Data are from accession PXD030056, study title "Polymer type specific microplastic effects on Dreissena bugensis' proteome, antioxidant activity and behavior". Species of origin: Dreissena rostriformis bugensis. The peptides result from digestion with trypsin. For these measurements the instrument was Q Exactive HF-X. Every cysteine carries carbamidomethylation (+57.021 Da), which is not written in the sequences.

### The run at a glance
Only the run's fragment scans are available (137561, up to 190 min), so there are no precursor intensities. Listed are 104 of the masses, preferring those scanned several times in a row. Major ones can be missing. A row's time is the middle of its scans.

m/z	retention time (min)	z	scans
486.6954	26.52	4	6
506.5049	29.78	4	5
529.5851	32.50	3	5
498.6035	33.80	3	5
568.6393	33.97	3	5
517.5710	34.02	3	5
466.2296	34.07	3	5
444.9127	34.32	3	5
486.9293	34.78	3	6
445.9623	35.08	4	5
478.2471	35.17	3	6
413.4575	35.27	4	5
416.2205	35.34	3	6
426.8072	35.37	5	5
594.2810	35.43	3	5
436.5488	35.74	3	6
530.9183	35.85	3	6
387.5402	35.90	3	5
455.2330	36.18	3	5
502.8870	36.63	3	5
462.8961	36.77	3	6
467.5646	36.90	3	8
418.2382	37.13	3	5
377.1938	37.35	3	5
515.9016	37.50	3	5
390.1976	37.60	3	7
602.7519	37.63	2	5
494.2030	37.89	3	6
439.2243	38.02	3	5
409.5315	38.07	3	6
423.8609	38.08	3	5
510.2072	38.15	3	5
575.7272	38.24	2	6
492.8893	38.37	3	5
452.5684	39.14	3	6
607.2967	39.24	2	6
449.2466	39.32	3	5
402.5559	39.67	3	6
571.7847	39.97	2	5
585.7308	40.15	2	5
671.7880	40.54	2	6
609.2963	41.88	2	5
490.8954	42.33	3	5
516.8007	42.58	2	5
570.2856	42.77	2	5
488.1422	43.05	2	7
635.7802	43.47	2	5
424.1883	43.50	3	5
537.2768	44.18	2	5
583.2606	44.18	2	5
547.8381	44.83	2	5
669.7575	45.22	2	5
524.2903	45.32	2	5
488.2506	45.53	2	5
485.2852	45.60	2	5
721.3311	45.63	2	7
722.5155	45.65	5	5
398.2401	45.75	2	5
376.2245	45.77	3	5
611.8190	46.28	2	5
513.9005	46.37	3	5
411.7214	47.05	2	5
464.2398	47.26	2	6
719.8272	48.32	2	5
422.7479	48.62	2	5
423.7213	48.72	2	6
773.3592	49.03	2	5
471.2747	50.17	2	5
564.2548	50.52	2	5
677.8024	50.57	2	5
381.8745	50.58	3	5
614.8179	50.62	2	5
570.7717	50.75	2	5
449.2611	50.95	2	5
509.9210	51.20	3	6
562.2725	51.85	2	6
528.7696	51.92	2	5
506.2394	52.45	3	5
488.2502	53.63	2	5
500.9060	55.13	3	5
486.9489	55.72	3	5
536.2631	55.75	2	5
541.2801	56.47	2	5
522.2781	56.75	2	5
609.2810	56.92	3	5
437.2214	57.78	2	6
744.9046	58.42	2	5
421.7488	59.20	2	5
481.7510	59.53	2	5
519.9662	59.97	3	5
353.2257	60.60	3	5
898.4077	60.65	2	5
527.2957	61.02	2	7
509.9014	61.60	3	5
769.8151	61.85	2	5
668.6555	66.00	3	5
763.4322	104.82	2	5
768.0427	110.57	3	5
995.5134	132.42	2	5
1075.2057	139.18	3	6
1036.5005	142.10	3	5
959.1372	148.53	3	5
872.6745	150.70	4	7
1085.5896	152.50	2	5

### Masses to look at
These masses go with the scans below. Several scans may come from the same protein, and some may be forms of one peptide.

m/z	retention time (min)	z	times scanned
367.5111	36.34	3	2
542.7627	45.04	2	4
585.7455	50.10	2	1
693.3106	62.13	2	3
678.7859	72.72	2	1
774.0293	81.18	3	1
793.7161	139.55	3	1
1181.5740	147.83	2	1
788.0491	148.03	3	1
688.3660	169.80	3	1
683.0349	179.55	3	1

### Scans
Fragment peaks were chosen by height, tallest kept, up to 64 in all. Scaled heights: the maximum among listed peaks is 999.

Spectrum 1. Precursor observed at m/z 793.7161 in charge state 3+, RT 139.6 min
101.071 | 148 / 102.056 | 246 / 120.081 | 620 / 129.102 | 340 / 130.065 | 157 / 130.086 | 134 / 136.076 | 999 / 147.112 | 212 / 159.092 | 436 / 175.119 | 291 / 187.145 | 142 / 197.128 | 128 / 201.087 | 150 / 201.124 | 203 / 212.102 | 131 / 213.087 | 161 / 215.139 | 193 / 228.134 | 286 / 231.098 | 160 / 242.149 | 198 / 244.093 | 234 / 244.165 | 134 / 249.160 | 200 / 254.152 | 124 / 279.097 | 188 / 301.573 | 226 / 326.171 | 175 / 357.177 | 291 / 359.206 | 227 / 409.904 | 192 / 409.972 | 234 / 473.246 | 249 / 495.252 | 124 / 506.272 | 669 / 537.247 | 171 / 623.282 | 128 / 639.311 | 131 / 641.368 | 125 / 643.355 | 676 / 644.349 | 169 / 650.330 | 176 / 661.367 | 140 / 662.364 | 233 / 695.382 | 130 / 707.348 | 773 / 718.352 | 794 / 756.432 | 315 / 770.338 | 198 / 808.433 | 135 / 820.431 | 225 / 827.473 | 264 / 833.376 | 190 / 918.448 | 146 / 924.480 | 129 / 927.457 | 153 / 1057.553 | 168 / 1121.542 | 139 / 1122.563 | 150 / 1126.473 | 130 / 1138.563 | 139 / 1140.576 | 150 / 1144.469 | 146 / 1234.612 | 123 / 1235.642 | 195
Peak annotations: 101.071 [a1]; 102.056 [imm. E]; 175.119 [y1]; 212.102 [y3(2+)]; 244.093 [b2]; 357.177 [b3]; 359.206 [y3-CH4SO]; 473.246 [y4-CH4SO]; 537.247 [y4]; 639.311 [b6]; 643.355 [y6-CH4SO]; 650.330 [y5]; 707.348 [y6]; 756.432 [y7-CH4SO]; 770.338 [b7]; 820.431 [y7]; 827.473 [y8-CH4SO]; 1126.473 [b11-H2O]
Call: QDLPNAMASSEITEALGLNTM(+15.99)R as its M+1 isotope [99%]

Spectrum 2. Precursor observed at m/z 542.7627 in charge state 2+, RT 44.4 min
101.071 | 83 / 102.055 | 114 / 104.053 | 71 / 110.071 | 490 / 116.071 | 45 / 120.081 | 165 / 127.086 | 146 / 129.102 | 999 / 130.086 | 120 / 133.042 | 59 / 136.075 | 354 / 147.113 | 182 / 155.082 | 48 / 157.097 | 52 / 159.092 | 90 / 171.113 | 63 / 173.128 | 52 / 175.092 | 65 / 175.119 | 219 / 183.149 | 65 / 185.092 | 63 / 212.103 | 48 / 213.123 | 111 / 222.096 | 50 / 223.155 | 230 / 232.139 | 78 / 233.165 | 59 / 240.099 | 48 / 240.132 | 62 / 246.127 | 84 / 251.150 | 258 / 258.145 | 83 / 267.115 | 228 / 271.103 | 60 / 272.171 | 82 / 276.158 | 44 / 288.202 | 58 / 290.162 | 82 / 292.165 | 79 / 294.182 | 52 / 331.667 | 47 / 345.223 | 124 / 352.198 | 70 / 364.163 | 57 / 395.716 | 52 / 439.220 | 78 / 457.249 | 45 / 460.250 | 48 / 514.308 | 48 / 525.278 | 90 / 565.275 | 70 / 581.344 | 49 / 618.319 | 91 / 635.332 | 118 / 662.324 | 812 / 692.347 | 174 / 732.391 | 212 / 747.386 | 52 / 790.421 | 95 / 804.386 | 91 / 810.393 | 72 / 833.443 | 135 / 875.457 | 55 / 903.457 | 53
Peak annotations: 102.055 [imm. E]; 104.053 [imm. M]; 120.081 [imm. F]; 136.075 [imm. Y]; 175.119 [y1]; 232.139 [y2]; 267.115 [a2]; 331.667 [y6(2+)]; 395.716 [y7(2+)]; 565.275 [y5]; 662.324 [y6]; 790.421 [y7]
Call: MYKPGFEGR [65%]

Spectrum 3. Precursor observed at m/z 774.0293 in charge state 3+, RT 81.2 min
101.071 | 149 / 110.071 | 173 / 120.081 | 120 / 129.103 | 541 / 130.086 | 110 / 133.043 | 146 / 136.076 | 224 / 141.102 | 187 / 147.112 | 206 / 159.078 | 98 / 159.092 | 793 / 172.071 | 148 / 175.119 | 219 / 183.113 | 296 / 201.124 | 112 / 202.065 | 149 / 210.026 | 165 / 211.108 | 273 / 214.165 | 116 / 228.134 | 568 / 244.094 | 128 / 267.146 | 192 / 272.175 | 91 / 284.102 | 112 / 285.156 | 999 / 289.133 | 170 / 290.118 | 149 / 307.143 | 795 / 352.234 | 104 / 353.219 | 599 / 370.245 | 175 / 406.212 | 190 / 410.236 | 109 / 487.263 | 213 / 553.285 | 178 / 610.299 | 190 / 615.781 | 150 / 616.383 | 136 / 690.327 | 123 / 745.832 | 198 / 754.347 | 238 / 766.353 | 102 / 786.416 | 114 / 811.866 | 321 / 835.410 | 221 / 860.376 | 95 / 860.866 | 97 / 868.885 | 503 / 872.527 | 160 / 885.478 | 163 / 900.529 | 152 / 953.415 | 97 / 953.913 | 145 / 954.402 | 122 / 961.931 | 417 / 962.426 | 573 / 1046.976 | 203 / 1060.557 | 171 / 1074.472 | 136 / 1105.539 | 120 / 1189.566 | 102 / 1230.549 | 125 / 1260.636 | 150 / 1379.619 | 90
Peak annotations: 101.071 [imm. Q]; 120.081 [imm. F]; 129.103 [y1-H2O]; 130.086 [y1-NH3]; 133.043 [imm. C(cam)]; 147.112 [y1]; 159.092 [imm. W]; 172.071 [int. NG]; 211.108 [b2-NH3]; 228.134 [b2]; 244.094 [int. DQ]; 267.146 [b3-H2O]; 285.156 [b3]; 289.133 [y2-H2O]; 290.118 [y2-NH3]; 307.143 [y2]; 406.212 [y3]; 553.285 [y4]; 610.299 [y5]; 690.327 [y11(2+)]; 745.832 [y12-NH3(2+)]; 754.347 [y12(2+)]; 811.866 [y13(2+)]; 835.410 [y7]; 860.376 [y14-NH3(2+)]; 868.885 [y14(2+)]; 953.415 [y15-NH3(2+)]; 953.913 [y15-NH3(2+)+i]; 961.931 [y15(2+)]; 962.426 [y15(2+)+i]; 1046.976 [y17(2+)]; 1105.539 [y9]; 1379.619 [y11]
Call: LNGLWNDQNCNRPQGFVCK [99%]

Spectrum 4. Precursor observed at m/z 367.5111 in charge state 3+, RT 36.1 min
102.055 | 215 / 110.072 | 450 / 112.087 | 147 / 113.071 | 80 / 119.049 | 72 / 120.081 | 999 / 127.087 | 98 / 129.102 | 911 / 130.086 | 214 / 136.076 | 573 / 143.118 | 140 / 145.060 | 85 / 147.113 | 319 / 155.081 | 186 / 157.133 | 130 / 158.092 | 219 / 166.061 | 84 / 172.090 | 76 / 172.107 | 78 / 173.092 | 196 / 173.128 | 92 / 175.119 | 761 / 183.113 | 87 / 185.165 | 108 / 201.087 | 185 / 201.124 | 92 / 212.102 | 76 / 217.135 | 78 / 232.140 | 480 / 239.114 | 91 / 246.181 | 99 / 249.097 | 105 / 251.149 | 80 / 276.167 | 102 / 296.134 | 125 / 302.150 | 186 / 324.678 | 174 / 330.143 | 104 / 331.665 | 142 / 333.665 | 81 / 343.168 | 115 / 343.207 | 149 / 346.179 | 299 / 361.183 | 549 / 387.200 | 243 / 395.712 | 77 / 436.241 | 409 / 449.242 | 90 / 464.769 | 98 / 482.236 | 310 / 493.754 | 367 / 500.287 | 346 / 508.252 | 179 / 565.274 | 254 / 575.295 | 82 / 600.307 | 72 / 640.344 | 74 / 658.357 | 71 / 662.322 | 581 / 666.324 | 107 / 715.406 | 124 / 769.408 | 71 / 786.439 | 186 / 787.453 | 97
Peak annotations: 102.055 [imm. E]; 112.087 [imm. R-NH3]; 120.081 [imm. F]; 136.076 [imm. Y]; 158.092 [y1-NH3]; 172.090 [y3-H2O(2+)]; 175.119 [y1]; 232.140 [y2]; 302.150 [int. PGF]; 331.665 [y6(2+)]; 343.168 [y3-H2O]; 346.179 [prec-CH4SO(3+)]; 361.183 [y3]; 387.200 [y7-NH3(2+)]; 395.712 [y7(2+)]; 508.252 [y4]; 565.274 [y5]; 662.322 [y6]
Call: M(+15.99)YKPGFEGR [99%]

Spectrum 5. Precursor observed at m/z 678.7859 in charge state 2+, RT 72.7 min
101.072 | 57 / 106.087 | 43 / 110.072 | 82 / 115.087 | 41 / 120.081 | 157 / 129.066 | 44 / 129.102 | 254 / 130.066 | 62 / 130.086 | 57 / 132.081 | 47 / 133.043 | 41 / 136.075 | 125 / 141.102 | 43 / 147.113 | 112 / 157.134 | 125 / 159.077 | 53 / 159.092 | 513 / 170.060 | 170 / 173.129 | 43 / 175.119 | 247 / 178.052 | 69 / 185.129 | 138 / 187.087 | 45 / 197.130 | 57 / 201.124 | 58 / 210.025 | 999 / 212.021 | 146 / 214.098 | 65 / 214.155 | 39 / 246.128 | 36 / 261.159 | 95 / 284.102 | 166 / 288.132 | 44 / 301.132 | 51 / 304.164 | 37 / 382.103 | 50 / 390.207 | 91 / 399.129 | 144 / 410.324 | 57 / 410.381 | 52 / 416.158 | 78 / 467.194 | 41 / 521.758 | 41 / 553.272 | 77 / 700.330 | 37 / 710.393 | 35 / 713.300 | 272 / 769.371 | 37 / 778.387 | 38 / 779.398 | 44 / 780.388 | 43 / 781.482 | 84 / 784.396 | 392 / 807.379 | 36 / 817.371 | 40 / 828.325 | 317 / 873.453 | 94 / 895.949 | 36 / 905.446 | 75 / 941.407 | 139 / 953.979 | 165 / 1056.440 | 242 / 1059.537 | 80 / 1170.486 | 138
Peak annotations: 133.043 [imm. C(cam)]; 136.075 [imm. Y]; 159.092 [imm. W]; 175.119 [y1]; 284.102 [b2-NH3]; 301.132 [b2]; 390.207 [y3]; 399.129 [b3-NH3]; 416.158 [b3]; 553.272 [y4]; 713.300 [y5]; 828.325 [y6]; 941.407 [y7]; 1056.440 [y8]; 1170.486 [y9]
Call: WNDIDCYTNR [99%]

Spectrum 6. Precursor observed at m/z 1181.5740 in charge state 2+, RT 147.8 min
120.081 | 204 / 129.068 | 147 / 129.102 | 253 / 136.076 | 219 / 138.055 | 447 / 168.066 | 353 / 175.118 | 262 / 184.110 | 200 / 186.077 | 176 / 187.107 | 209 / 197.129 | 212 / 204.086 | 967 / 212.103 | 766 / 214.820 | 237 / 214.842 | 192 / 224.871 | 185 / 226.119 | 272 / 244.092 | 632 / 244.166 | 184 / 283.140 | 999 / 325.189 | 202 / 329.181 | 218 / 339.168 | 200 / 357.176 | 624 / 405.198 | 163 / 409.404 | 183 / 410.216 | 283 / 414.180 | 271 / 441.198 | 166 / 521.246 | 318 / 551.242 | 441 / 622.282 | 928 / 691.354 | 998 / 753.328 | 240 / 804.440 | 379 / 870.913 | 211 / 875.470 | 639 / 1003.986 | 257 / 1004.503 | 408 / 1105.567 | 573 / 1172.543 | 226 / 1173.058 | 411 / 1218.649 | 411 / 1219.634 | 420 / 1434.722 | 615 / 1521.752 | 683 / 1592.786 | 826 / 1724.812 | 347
Peak annotations: 175.118 [y1]; 184.110 [int. PN-CO]; 212.103 [int. PN]; 244.092 [b2]; 283.140 [int. PNA]; 329.181 [a3]; 339.168 [b3-H2O]; 357.176 [b3]; 414.180 [int. PNAM]; 521.246 [y4]; 551.242 [b5-NH3]; 622.282 [b6-NH3]; 691.354 [y6]; 753.328 [b7-NH3]; 804.440 [y7]; 875.470 [y8]; 1105.567 [y10]; 1173.058 [prec-NH3(2+)]; 1218.649 [y11]; 1434.722 [y13]; 1521.752 [y14]; 1592.786 [y15]
Call: QDLPNAMASSEITEALGLNTMR [99%]

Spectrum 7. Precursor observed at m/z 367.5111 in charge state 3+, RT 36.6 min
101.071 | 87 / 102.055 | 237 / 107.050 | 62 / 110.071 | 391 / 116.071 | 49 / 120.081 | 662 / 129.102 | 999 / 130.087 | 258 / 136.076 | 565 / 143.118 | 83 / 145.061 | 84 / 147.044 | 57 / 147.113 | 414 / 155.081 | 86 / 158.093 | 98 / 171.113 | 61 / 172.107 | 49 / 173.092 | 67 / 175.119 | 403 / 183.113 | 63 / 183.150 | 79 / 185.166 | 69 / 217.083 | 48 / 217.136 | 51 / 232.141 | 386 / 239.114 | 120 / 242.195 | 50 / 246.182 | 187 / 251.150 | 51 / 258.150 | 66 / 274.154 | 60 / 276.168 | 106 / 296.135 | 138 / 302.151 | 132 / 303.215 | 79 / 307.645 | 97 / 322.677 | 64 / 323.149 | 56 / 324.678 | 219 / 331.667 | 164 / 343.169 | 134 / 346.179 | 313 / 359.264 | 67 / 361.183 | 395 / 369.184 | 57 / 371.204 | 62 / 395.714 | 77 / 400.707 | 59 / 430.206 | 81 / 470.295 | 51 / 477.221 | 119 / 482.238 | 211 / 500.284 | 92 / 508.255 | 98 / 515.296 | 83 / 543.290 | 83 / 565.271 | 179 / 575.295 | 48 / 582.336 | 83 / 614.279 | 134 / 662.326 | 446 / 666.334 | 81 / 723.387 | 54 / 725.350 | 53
The same precursor as scan 4 and at about the same time. The peaks in common include that scan's y1, y2, y3, y4, y5, y6, y6(2+) and y7(2+).
Peak annotations: 102.055 [imm. E]; 120.081 [imm. F]; 136.076 [imm. Y]; 158.093 [y1-NH3]; 175.119 [y1]; 232.141 [y2]; 302.151 [int. PGF]; 331.667 [y6(2+)]; 343.169 [y3-H2O]; 346.179 [prec-CH4SO(3+)]; 361.183 [y3]; 395.714 [y7(2+)]; 508.255 [y4]; 565.271 [y5]; 662.326 [y6]
Call: M(+15.99)YKPGFEGR [99%]

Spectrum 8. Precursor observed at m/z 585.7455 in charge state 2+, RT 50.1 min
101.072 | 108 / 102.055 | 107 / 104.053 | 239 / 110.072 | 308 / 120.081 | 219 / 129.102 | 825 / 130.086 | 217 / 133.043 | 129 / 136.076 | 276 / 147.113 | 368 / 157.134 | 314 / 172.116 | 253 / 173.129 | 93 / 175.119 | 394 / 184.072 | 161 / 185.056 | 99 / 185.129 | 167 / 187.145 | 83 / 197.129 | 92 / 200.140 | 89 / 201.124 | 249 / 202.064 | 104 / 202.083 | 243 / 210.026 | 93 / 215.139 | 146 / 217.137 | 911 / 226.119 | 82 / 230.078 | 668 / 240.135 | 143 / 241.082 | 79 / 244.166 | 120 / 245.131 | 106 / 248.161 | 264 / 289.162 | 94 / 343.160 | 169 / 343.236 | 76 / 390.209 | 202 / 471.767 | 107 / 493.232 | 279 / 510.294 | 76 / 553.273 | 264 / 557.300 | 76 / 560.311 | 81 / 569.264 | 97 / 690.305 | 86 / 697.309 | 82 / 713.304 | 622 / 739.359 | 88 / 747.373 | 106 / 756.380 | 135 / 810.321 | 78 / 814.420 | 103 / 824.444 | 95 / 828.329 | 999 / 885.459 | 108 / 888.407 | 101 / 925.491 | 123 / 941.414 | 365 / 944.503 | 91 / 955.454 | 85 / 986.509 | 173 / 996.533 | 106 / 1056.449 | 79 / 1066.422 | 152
Relative to scan 5, this peptide measures about 186.08 Da lighter. Recurring here: scan 5's y1, y3, y4, y5, y6, y7 and y8. Moved by the same mass: scan 5's b3 to 230.078 (b2 here).
Peak annotations: 133.043 [imm. C(cam)]; 136.076 [imm. Y]; 175.119 [y1]; 202.083 [a2]; 230.078 [b2]; 289.162 [y2]; 343.160 [b3]; 390.209 [y3]; 553.273 [y4]; 713.304 [y5]; 810.321 [y6-H2O]; 828.329 [y6]; 941.414 [y7]; 1056.449 [y8]
Call: NDIDCYTNR [99%]

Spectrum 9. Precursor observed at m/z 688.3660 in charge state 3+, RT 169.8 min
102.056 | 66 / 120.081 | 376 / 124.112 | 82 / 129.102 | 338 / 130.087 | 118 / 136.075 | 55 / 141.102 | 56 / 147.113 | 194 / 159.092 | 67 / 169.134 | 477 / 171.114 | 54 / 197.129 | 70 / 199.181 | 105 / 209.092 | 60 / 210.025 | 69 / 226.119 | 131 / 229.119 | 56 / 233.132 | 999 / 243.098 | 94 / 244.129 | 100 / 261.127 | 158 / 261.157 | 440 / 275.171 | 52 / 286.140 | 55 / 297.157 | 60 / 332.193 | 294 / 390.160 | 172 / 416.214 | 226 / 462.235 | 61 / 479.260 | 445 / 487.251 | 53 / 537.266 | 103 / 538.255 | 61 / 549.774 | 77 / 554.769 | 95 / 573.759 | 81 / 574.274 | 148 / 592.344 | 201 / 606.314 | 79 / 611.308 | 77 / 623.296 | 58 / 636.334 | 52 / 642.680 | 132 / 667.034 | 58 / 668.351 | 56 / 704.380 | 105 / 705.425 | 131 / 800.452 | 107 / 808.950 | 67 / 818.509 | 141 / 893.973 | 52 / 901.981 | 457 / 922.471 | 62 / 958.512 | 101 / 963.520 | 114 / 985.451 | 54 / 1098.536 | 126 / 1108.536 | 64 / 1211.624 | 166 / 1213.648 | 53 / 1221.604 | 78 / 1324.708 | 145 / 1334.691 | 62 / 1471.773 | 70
Peak annotations: 102.056 [imm. E]; 120.081 [imm. F]; 129.102 [y1-H2O]; 130.087 [y1-NH3]; 147.113 [y1]; 171.114 [int. LG]; 197.129 [b2-CH4SO]; 233.132 [a2]; 244.129 [y2-NH3]; 261.127 [b2]; 261.157 [y2]; 286.140 [int. DAV]; 332.193 [y3]; 462.235 [y4-NH3]; 479.260 [y4]; 573.759 [b10(2+)]; 592.344 [y5]; 623.296 [b11(2+)]; 667.034 [prec-CH4SO(3+)]; 705.425 [y6]; 800.452 [y14-NH3(2+)]; 808.950 [y14(2+)]; 818.509 [y7]; 901.981 [b16(2+)]; 958.512 [y17(2+)]; 1471.773 [b13]
Call: M(+15.99)LGEDELRDAVLLIFANK [99%]

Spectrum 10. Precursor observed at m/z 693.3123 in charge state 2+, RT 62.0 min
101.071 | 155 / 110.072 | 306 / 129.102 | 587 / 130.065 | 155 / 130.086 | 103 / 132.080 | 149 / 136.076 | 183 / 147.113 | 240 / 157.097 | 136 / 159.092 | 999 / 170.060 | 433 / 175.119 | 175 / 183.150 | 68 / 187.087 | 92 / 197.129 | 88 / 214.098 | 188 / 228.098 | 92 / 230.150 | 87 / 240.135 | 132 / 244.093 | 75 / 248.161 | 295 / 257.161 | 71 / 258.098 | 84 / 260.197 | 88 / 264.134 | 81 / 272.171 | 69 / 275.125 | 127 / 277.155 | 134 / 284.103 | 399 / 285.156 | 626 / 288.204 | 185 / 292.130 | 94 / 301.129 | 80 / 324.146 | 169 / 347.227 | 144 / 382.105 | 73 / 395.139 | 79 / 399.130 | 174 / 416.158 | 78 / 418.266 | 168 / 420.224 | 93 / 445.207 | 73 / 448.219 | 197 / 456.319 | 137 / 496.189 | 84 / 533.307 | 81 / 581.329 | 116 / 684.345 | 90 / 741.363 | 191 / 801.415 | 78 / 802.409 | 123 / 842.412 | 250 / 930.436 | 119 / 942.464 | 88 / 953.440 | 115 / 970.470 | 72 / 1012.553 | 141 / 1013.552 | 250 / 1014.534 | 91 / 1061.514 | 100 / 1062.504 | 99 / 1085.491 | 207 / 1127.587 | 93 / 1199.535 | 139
Peak annotations: 101.071 [imm. Q]; 129.102 [y1-H2O]; 130.086 [y1-NH3]; 136.076 [imm. Y]; 147.113 [y1]; 159.092 [imm. W]; 230.150 [y2-H2O]; 248.161 [y2]; 284.103 [b2-NH3]; 301.129 [b2]; 347.227 [y3]; 395.139 [int. CYA]; 399.130 [b3-NH3]; 416.158 [b3]; 418.266 [y4]; 496.189 [int. TCYA]; 581.329 [y5]; 741.363 [y6]; 842.412 [y7]; 953.440 [y8-NH3]; 970.470 [y8]; 1085.491 [y9]; 1199.535 [y10]
Call: WNDQTCYAVTK [99%]

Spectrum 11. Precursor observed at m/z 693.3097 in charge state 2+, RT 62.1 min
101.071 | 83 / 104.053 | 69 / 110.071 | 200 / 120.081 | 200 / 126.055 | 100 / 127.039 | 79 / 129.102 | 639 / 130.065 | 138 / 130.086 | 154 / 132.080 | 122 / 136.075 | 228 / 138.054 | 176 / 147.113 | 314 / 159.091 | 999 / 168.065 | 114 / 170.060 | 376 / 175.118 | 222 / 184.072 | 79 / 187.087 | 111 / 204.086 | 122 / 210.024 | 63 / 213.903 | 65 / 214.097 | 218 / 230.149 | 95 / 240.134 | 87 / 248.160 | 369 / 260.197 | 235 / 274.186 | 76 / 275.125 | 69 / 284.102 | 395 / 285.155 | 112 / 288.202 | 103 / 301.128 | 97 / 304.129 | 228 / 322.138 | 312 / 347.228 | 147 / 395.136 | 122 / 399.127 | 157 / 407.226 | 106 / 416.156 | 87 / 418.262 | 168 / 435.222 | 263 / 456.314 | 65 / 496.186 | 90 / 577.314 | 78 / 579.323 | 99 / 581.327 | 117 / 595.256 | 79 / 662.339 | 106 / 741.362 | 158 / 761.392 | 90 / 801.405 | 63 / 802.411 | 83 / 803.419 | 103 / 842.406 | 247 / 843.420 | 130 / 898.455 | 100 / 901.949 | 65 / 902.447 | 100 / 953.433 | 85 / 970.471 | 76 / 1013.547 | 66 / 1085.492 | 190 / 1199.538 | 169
The same precursor as scan 10 and at about the same time. Recurring here: that scan's y3, y4, y5, y6, y7, y8, y9 and y10.
Peak annotations: 101.071 [imm. Q]; 129.102 [y1-H2O]; 130.086 [y1-NH3]; 136.075 [imm. Y]; 147.113 [y1]; 159.091 [imm. W]; 230.149 [y2-H2O]; 248.160 [y2]; 284.102 [b2-NH3]; 301.128 [b2]; 347.228 [y3]; 395.136 [int. CYA]; 399.127 [b3-NH3]; 416.156 [b3]; 418.262 [y4]; 435.222 [int. YAVT]; 496.186 [int. TCYA]; 581.327 [y5]; 741.362 [y6]; 842.406 [y7]; 953.433 [y8-NH3]; 970.471 [y8]; 1085.492 [y9]; 1199.538 [y10]
Call: WNDQTCYAVTK [99%]

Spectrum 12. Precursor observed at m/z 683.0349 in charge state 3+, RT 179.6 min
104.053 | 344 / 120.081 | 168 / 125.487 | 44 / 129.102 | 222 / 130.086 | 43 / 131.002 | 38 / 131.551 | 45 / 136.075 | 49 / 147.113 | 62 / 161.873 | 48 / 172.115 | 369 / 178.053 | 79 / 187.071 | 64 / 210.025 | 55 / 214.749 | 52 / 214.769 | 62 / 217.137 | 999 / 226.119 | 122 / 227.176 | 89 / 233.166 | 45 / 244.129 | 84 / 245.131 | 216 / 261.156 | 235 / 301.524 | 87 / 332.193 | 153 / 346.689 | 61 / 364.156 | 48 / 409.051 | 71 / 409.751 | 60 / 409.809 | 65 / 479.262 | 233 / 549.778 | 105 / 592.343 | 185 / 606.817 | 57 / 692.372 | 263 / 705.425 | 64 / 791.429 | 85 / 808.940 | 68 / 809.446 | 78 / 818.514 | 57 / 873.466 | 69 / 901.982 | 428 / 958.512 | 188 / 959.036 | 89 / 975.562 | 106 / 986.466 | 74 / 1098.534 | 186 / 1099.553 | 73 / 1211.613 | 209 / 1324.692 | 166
Relative to scan 9, the neutral mass is about 15.99 Da lighter. Recurring here: that scan's y2, y3, y4, y5, y6, y7, y14(2+) and y17(2+). Shifted by that mass: scan 9's b2 to 245.131.
Peak annotations: 104.053 [imm. M]; 120.081 [imm. F]; 129.102 [y1-H2O]; 130.086 [y1-NH3]; 147.113 [y1]; 187.071 [int. GE]; 217.137 [a2]; 227.176 [int. LL]; 244.129 [y2-NH3]; 245.131 [b2]; 261.156 [y2]; 332.193 [y3]; 479.262 [y4]; 592.343 [y5]; 705.425 [y6]; 808.940 [y14(2+)]; 809.446 [y14(2+)+i]; 818.514 [y7]; 873.466 [y15(2+)]; 901.982 [y16(2+)]; 958.512 [y17(2+)]
Call: MLGEDELRDAVLLIFANK [99%]

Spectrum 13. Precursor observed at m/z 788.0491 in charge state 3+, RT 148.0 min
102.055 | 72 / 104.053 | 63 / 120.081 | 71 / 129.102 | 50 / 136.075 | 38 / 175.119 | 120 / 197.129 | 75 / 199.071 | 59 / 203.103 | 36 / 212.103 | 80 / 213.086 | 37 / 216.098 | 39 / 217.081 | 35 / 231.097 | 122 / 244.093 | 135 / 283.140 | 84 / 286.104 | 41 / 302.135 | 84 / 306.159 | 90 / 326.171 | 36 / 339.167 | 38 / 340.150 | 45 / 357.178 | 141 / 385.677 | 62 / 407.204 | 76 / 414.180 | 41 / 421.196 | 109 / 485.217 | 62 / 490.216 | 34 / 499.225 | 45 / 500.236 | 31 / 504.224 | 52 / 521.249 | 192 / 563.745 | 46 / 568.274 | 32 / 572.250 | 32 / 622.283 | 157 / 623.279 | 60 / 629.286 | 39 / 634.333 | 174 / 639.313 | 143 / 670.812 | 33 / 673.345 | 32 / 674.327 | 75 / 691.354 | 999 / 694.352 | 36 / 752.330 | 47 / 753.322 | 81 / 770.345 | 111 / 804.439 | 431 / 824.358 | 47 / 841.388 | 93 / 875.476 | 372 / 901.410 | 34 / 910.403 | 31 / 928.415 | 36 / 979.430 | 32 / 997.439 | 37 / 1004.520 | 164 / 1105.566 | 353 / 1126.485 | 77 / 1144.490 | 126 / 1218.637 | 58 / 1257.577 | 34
The same neutral mass as scan 6, at another charge and at about the same time. Shared peaks include that scan's b3, y1, y4, y6, y7, y8, y10 and y11.
Peak annotations: 102.055 [imm. E]; 104.053 [imm. M]; 175.119 [y1]; 199.071 [int. SE-H2O]; 203.103 [int. TE-CO]; 212.103 [int. PN]; 213.086 [int. TE-H2O]; 216.098 [a2]; 217.081 [int. SE]; 231.097 [int. TE]; 244.093 [b2]; 283.140 [int. PNA]; 302.135 [int. TEA]; 306.159 [y2]; 326.171 [int. DLP]; 339.167 [b3-H2O]; 340.150 [b3-NH3]; 357.178 [b3]; 407.204 [y3]; 414.180 [int. PNAM]; 485.217 [int. PNAMA]; 504.224 [y4-NH3]; 521.249 [y4]; 568.274 [b5]; 572.250 [int. PNAMAS]; 622.283 [b6-NH3]; 634.333 [y5]; 639.313 [b6]; 673.345 [y6-H2O]; 674.327 [y6-NH3]; 691.354 [y6]; 752.330 [b7-H2O]; 753.322 [b7-NH3]; 770.345 [b7]; 804.439 [y7]; 824.358 [b8-NH3]; 841.388 [b8]; 875.476 [y8]; 910.403 [b9-H2O]; 928.415 [b9]; 997.439 [b10-H2O]; 1004.520 [y9]; 1105.566 [y10]; 1126.485 [b11-H2O]; 1144.490 [b11]; 1218.637 [y11]; 1257.577 [b12]
Call: QDLPNAMASSEITEALGLNTMR [99%]

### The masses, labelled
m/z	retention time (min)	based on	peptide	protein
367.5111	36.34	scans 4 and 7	M(+15.99)YKPGFEGR	C-type lectin domain-containing protein (A0A9D3YUT1)
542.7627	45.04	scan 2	MYKPGFEGR (uncertain)	C-type lectin domain-containing protein (A0A9D3YUT1), if the peptide is right
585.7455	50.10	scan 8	NDIDCYTNR	C-type lectin domain-containing protein (A0A9D3YUT1)
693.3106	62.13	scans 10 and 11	WNDQTCYAVTK	C-type lectin domain-containing protein (A0A9D3YUT1)
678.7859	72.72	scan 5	WNDIDCYTNR	C-type lectin domain-containing protein (A0A9D3YUT1)
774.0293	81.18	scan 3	LNGLWNDQNCNRPQGFVCK	C-type lectin domain-containing protein (A0A9D3YUT1)
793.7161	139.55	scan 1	QDLPNAMASSEITEALGLNTM(+15.99)R as its M+1 isotope	ADP-ribosylation factor (A0A9D4JS65)
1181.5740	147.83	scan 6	QDLPNAMASSEITEALGLNTMR	ADP-ribosylation factor (A0A9D4JS65)
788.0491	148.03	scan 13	QDLPNAMASSEITEALGLNTMR	ADP-ribosylation factor (A0A9D4JS65)
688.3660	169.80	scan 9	M(+15.99)LGEDELRDAVLLIFANK	ADP-ribosylation factor (A0A9D4JS65)
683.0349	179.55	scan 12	MLGEDELRDAVLLIFANK	ADP-ribosylation factor (A0A9D4JS65)

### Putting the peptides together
- Scans 1, 6, 9, 12 and 13: 2 peptides of ADP-ribosylation factor (DPMN_120504, A0A9D4JS65, Dreissena polymorpha). These scans cover residues 110-149 of its 180 residues.
- Scans 3, 4, 5, 7, 8, 10 and 11: 5 peptides of C-type lectin domain-containing protein (DPMN_080286, A0A9D3YUT1, Dreissena polymorpha). These scans cover residues 1176-1186, 1321-1339, 1477-1485 and 1774-1783 of its 1932 residues. Scan 2 may belong here too.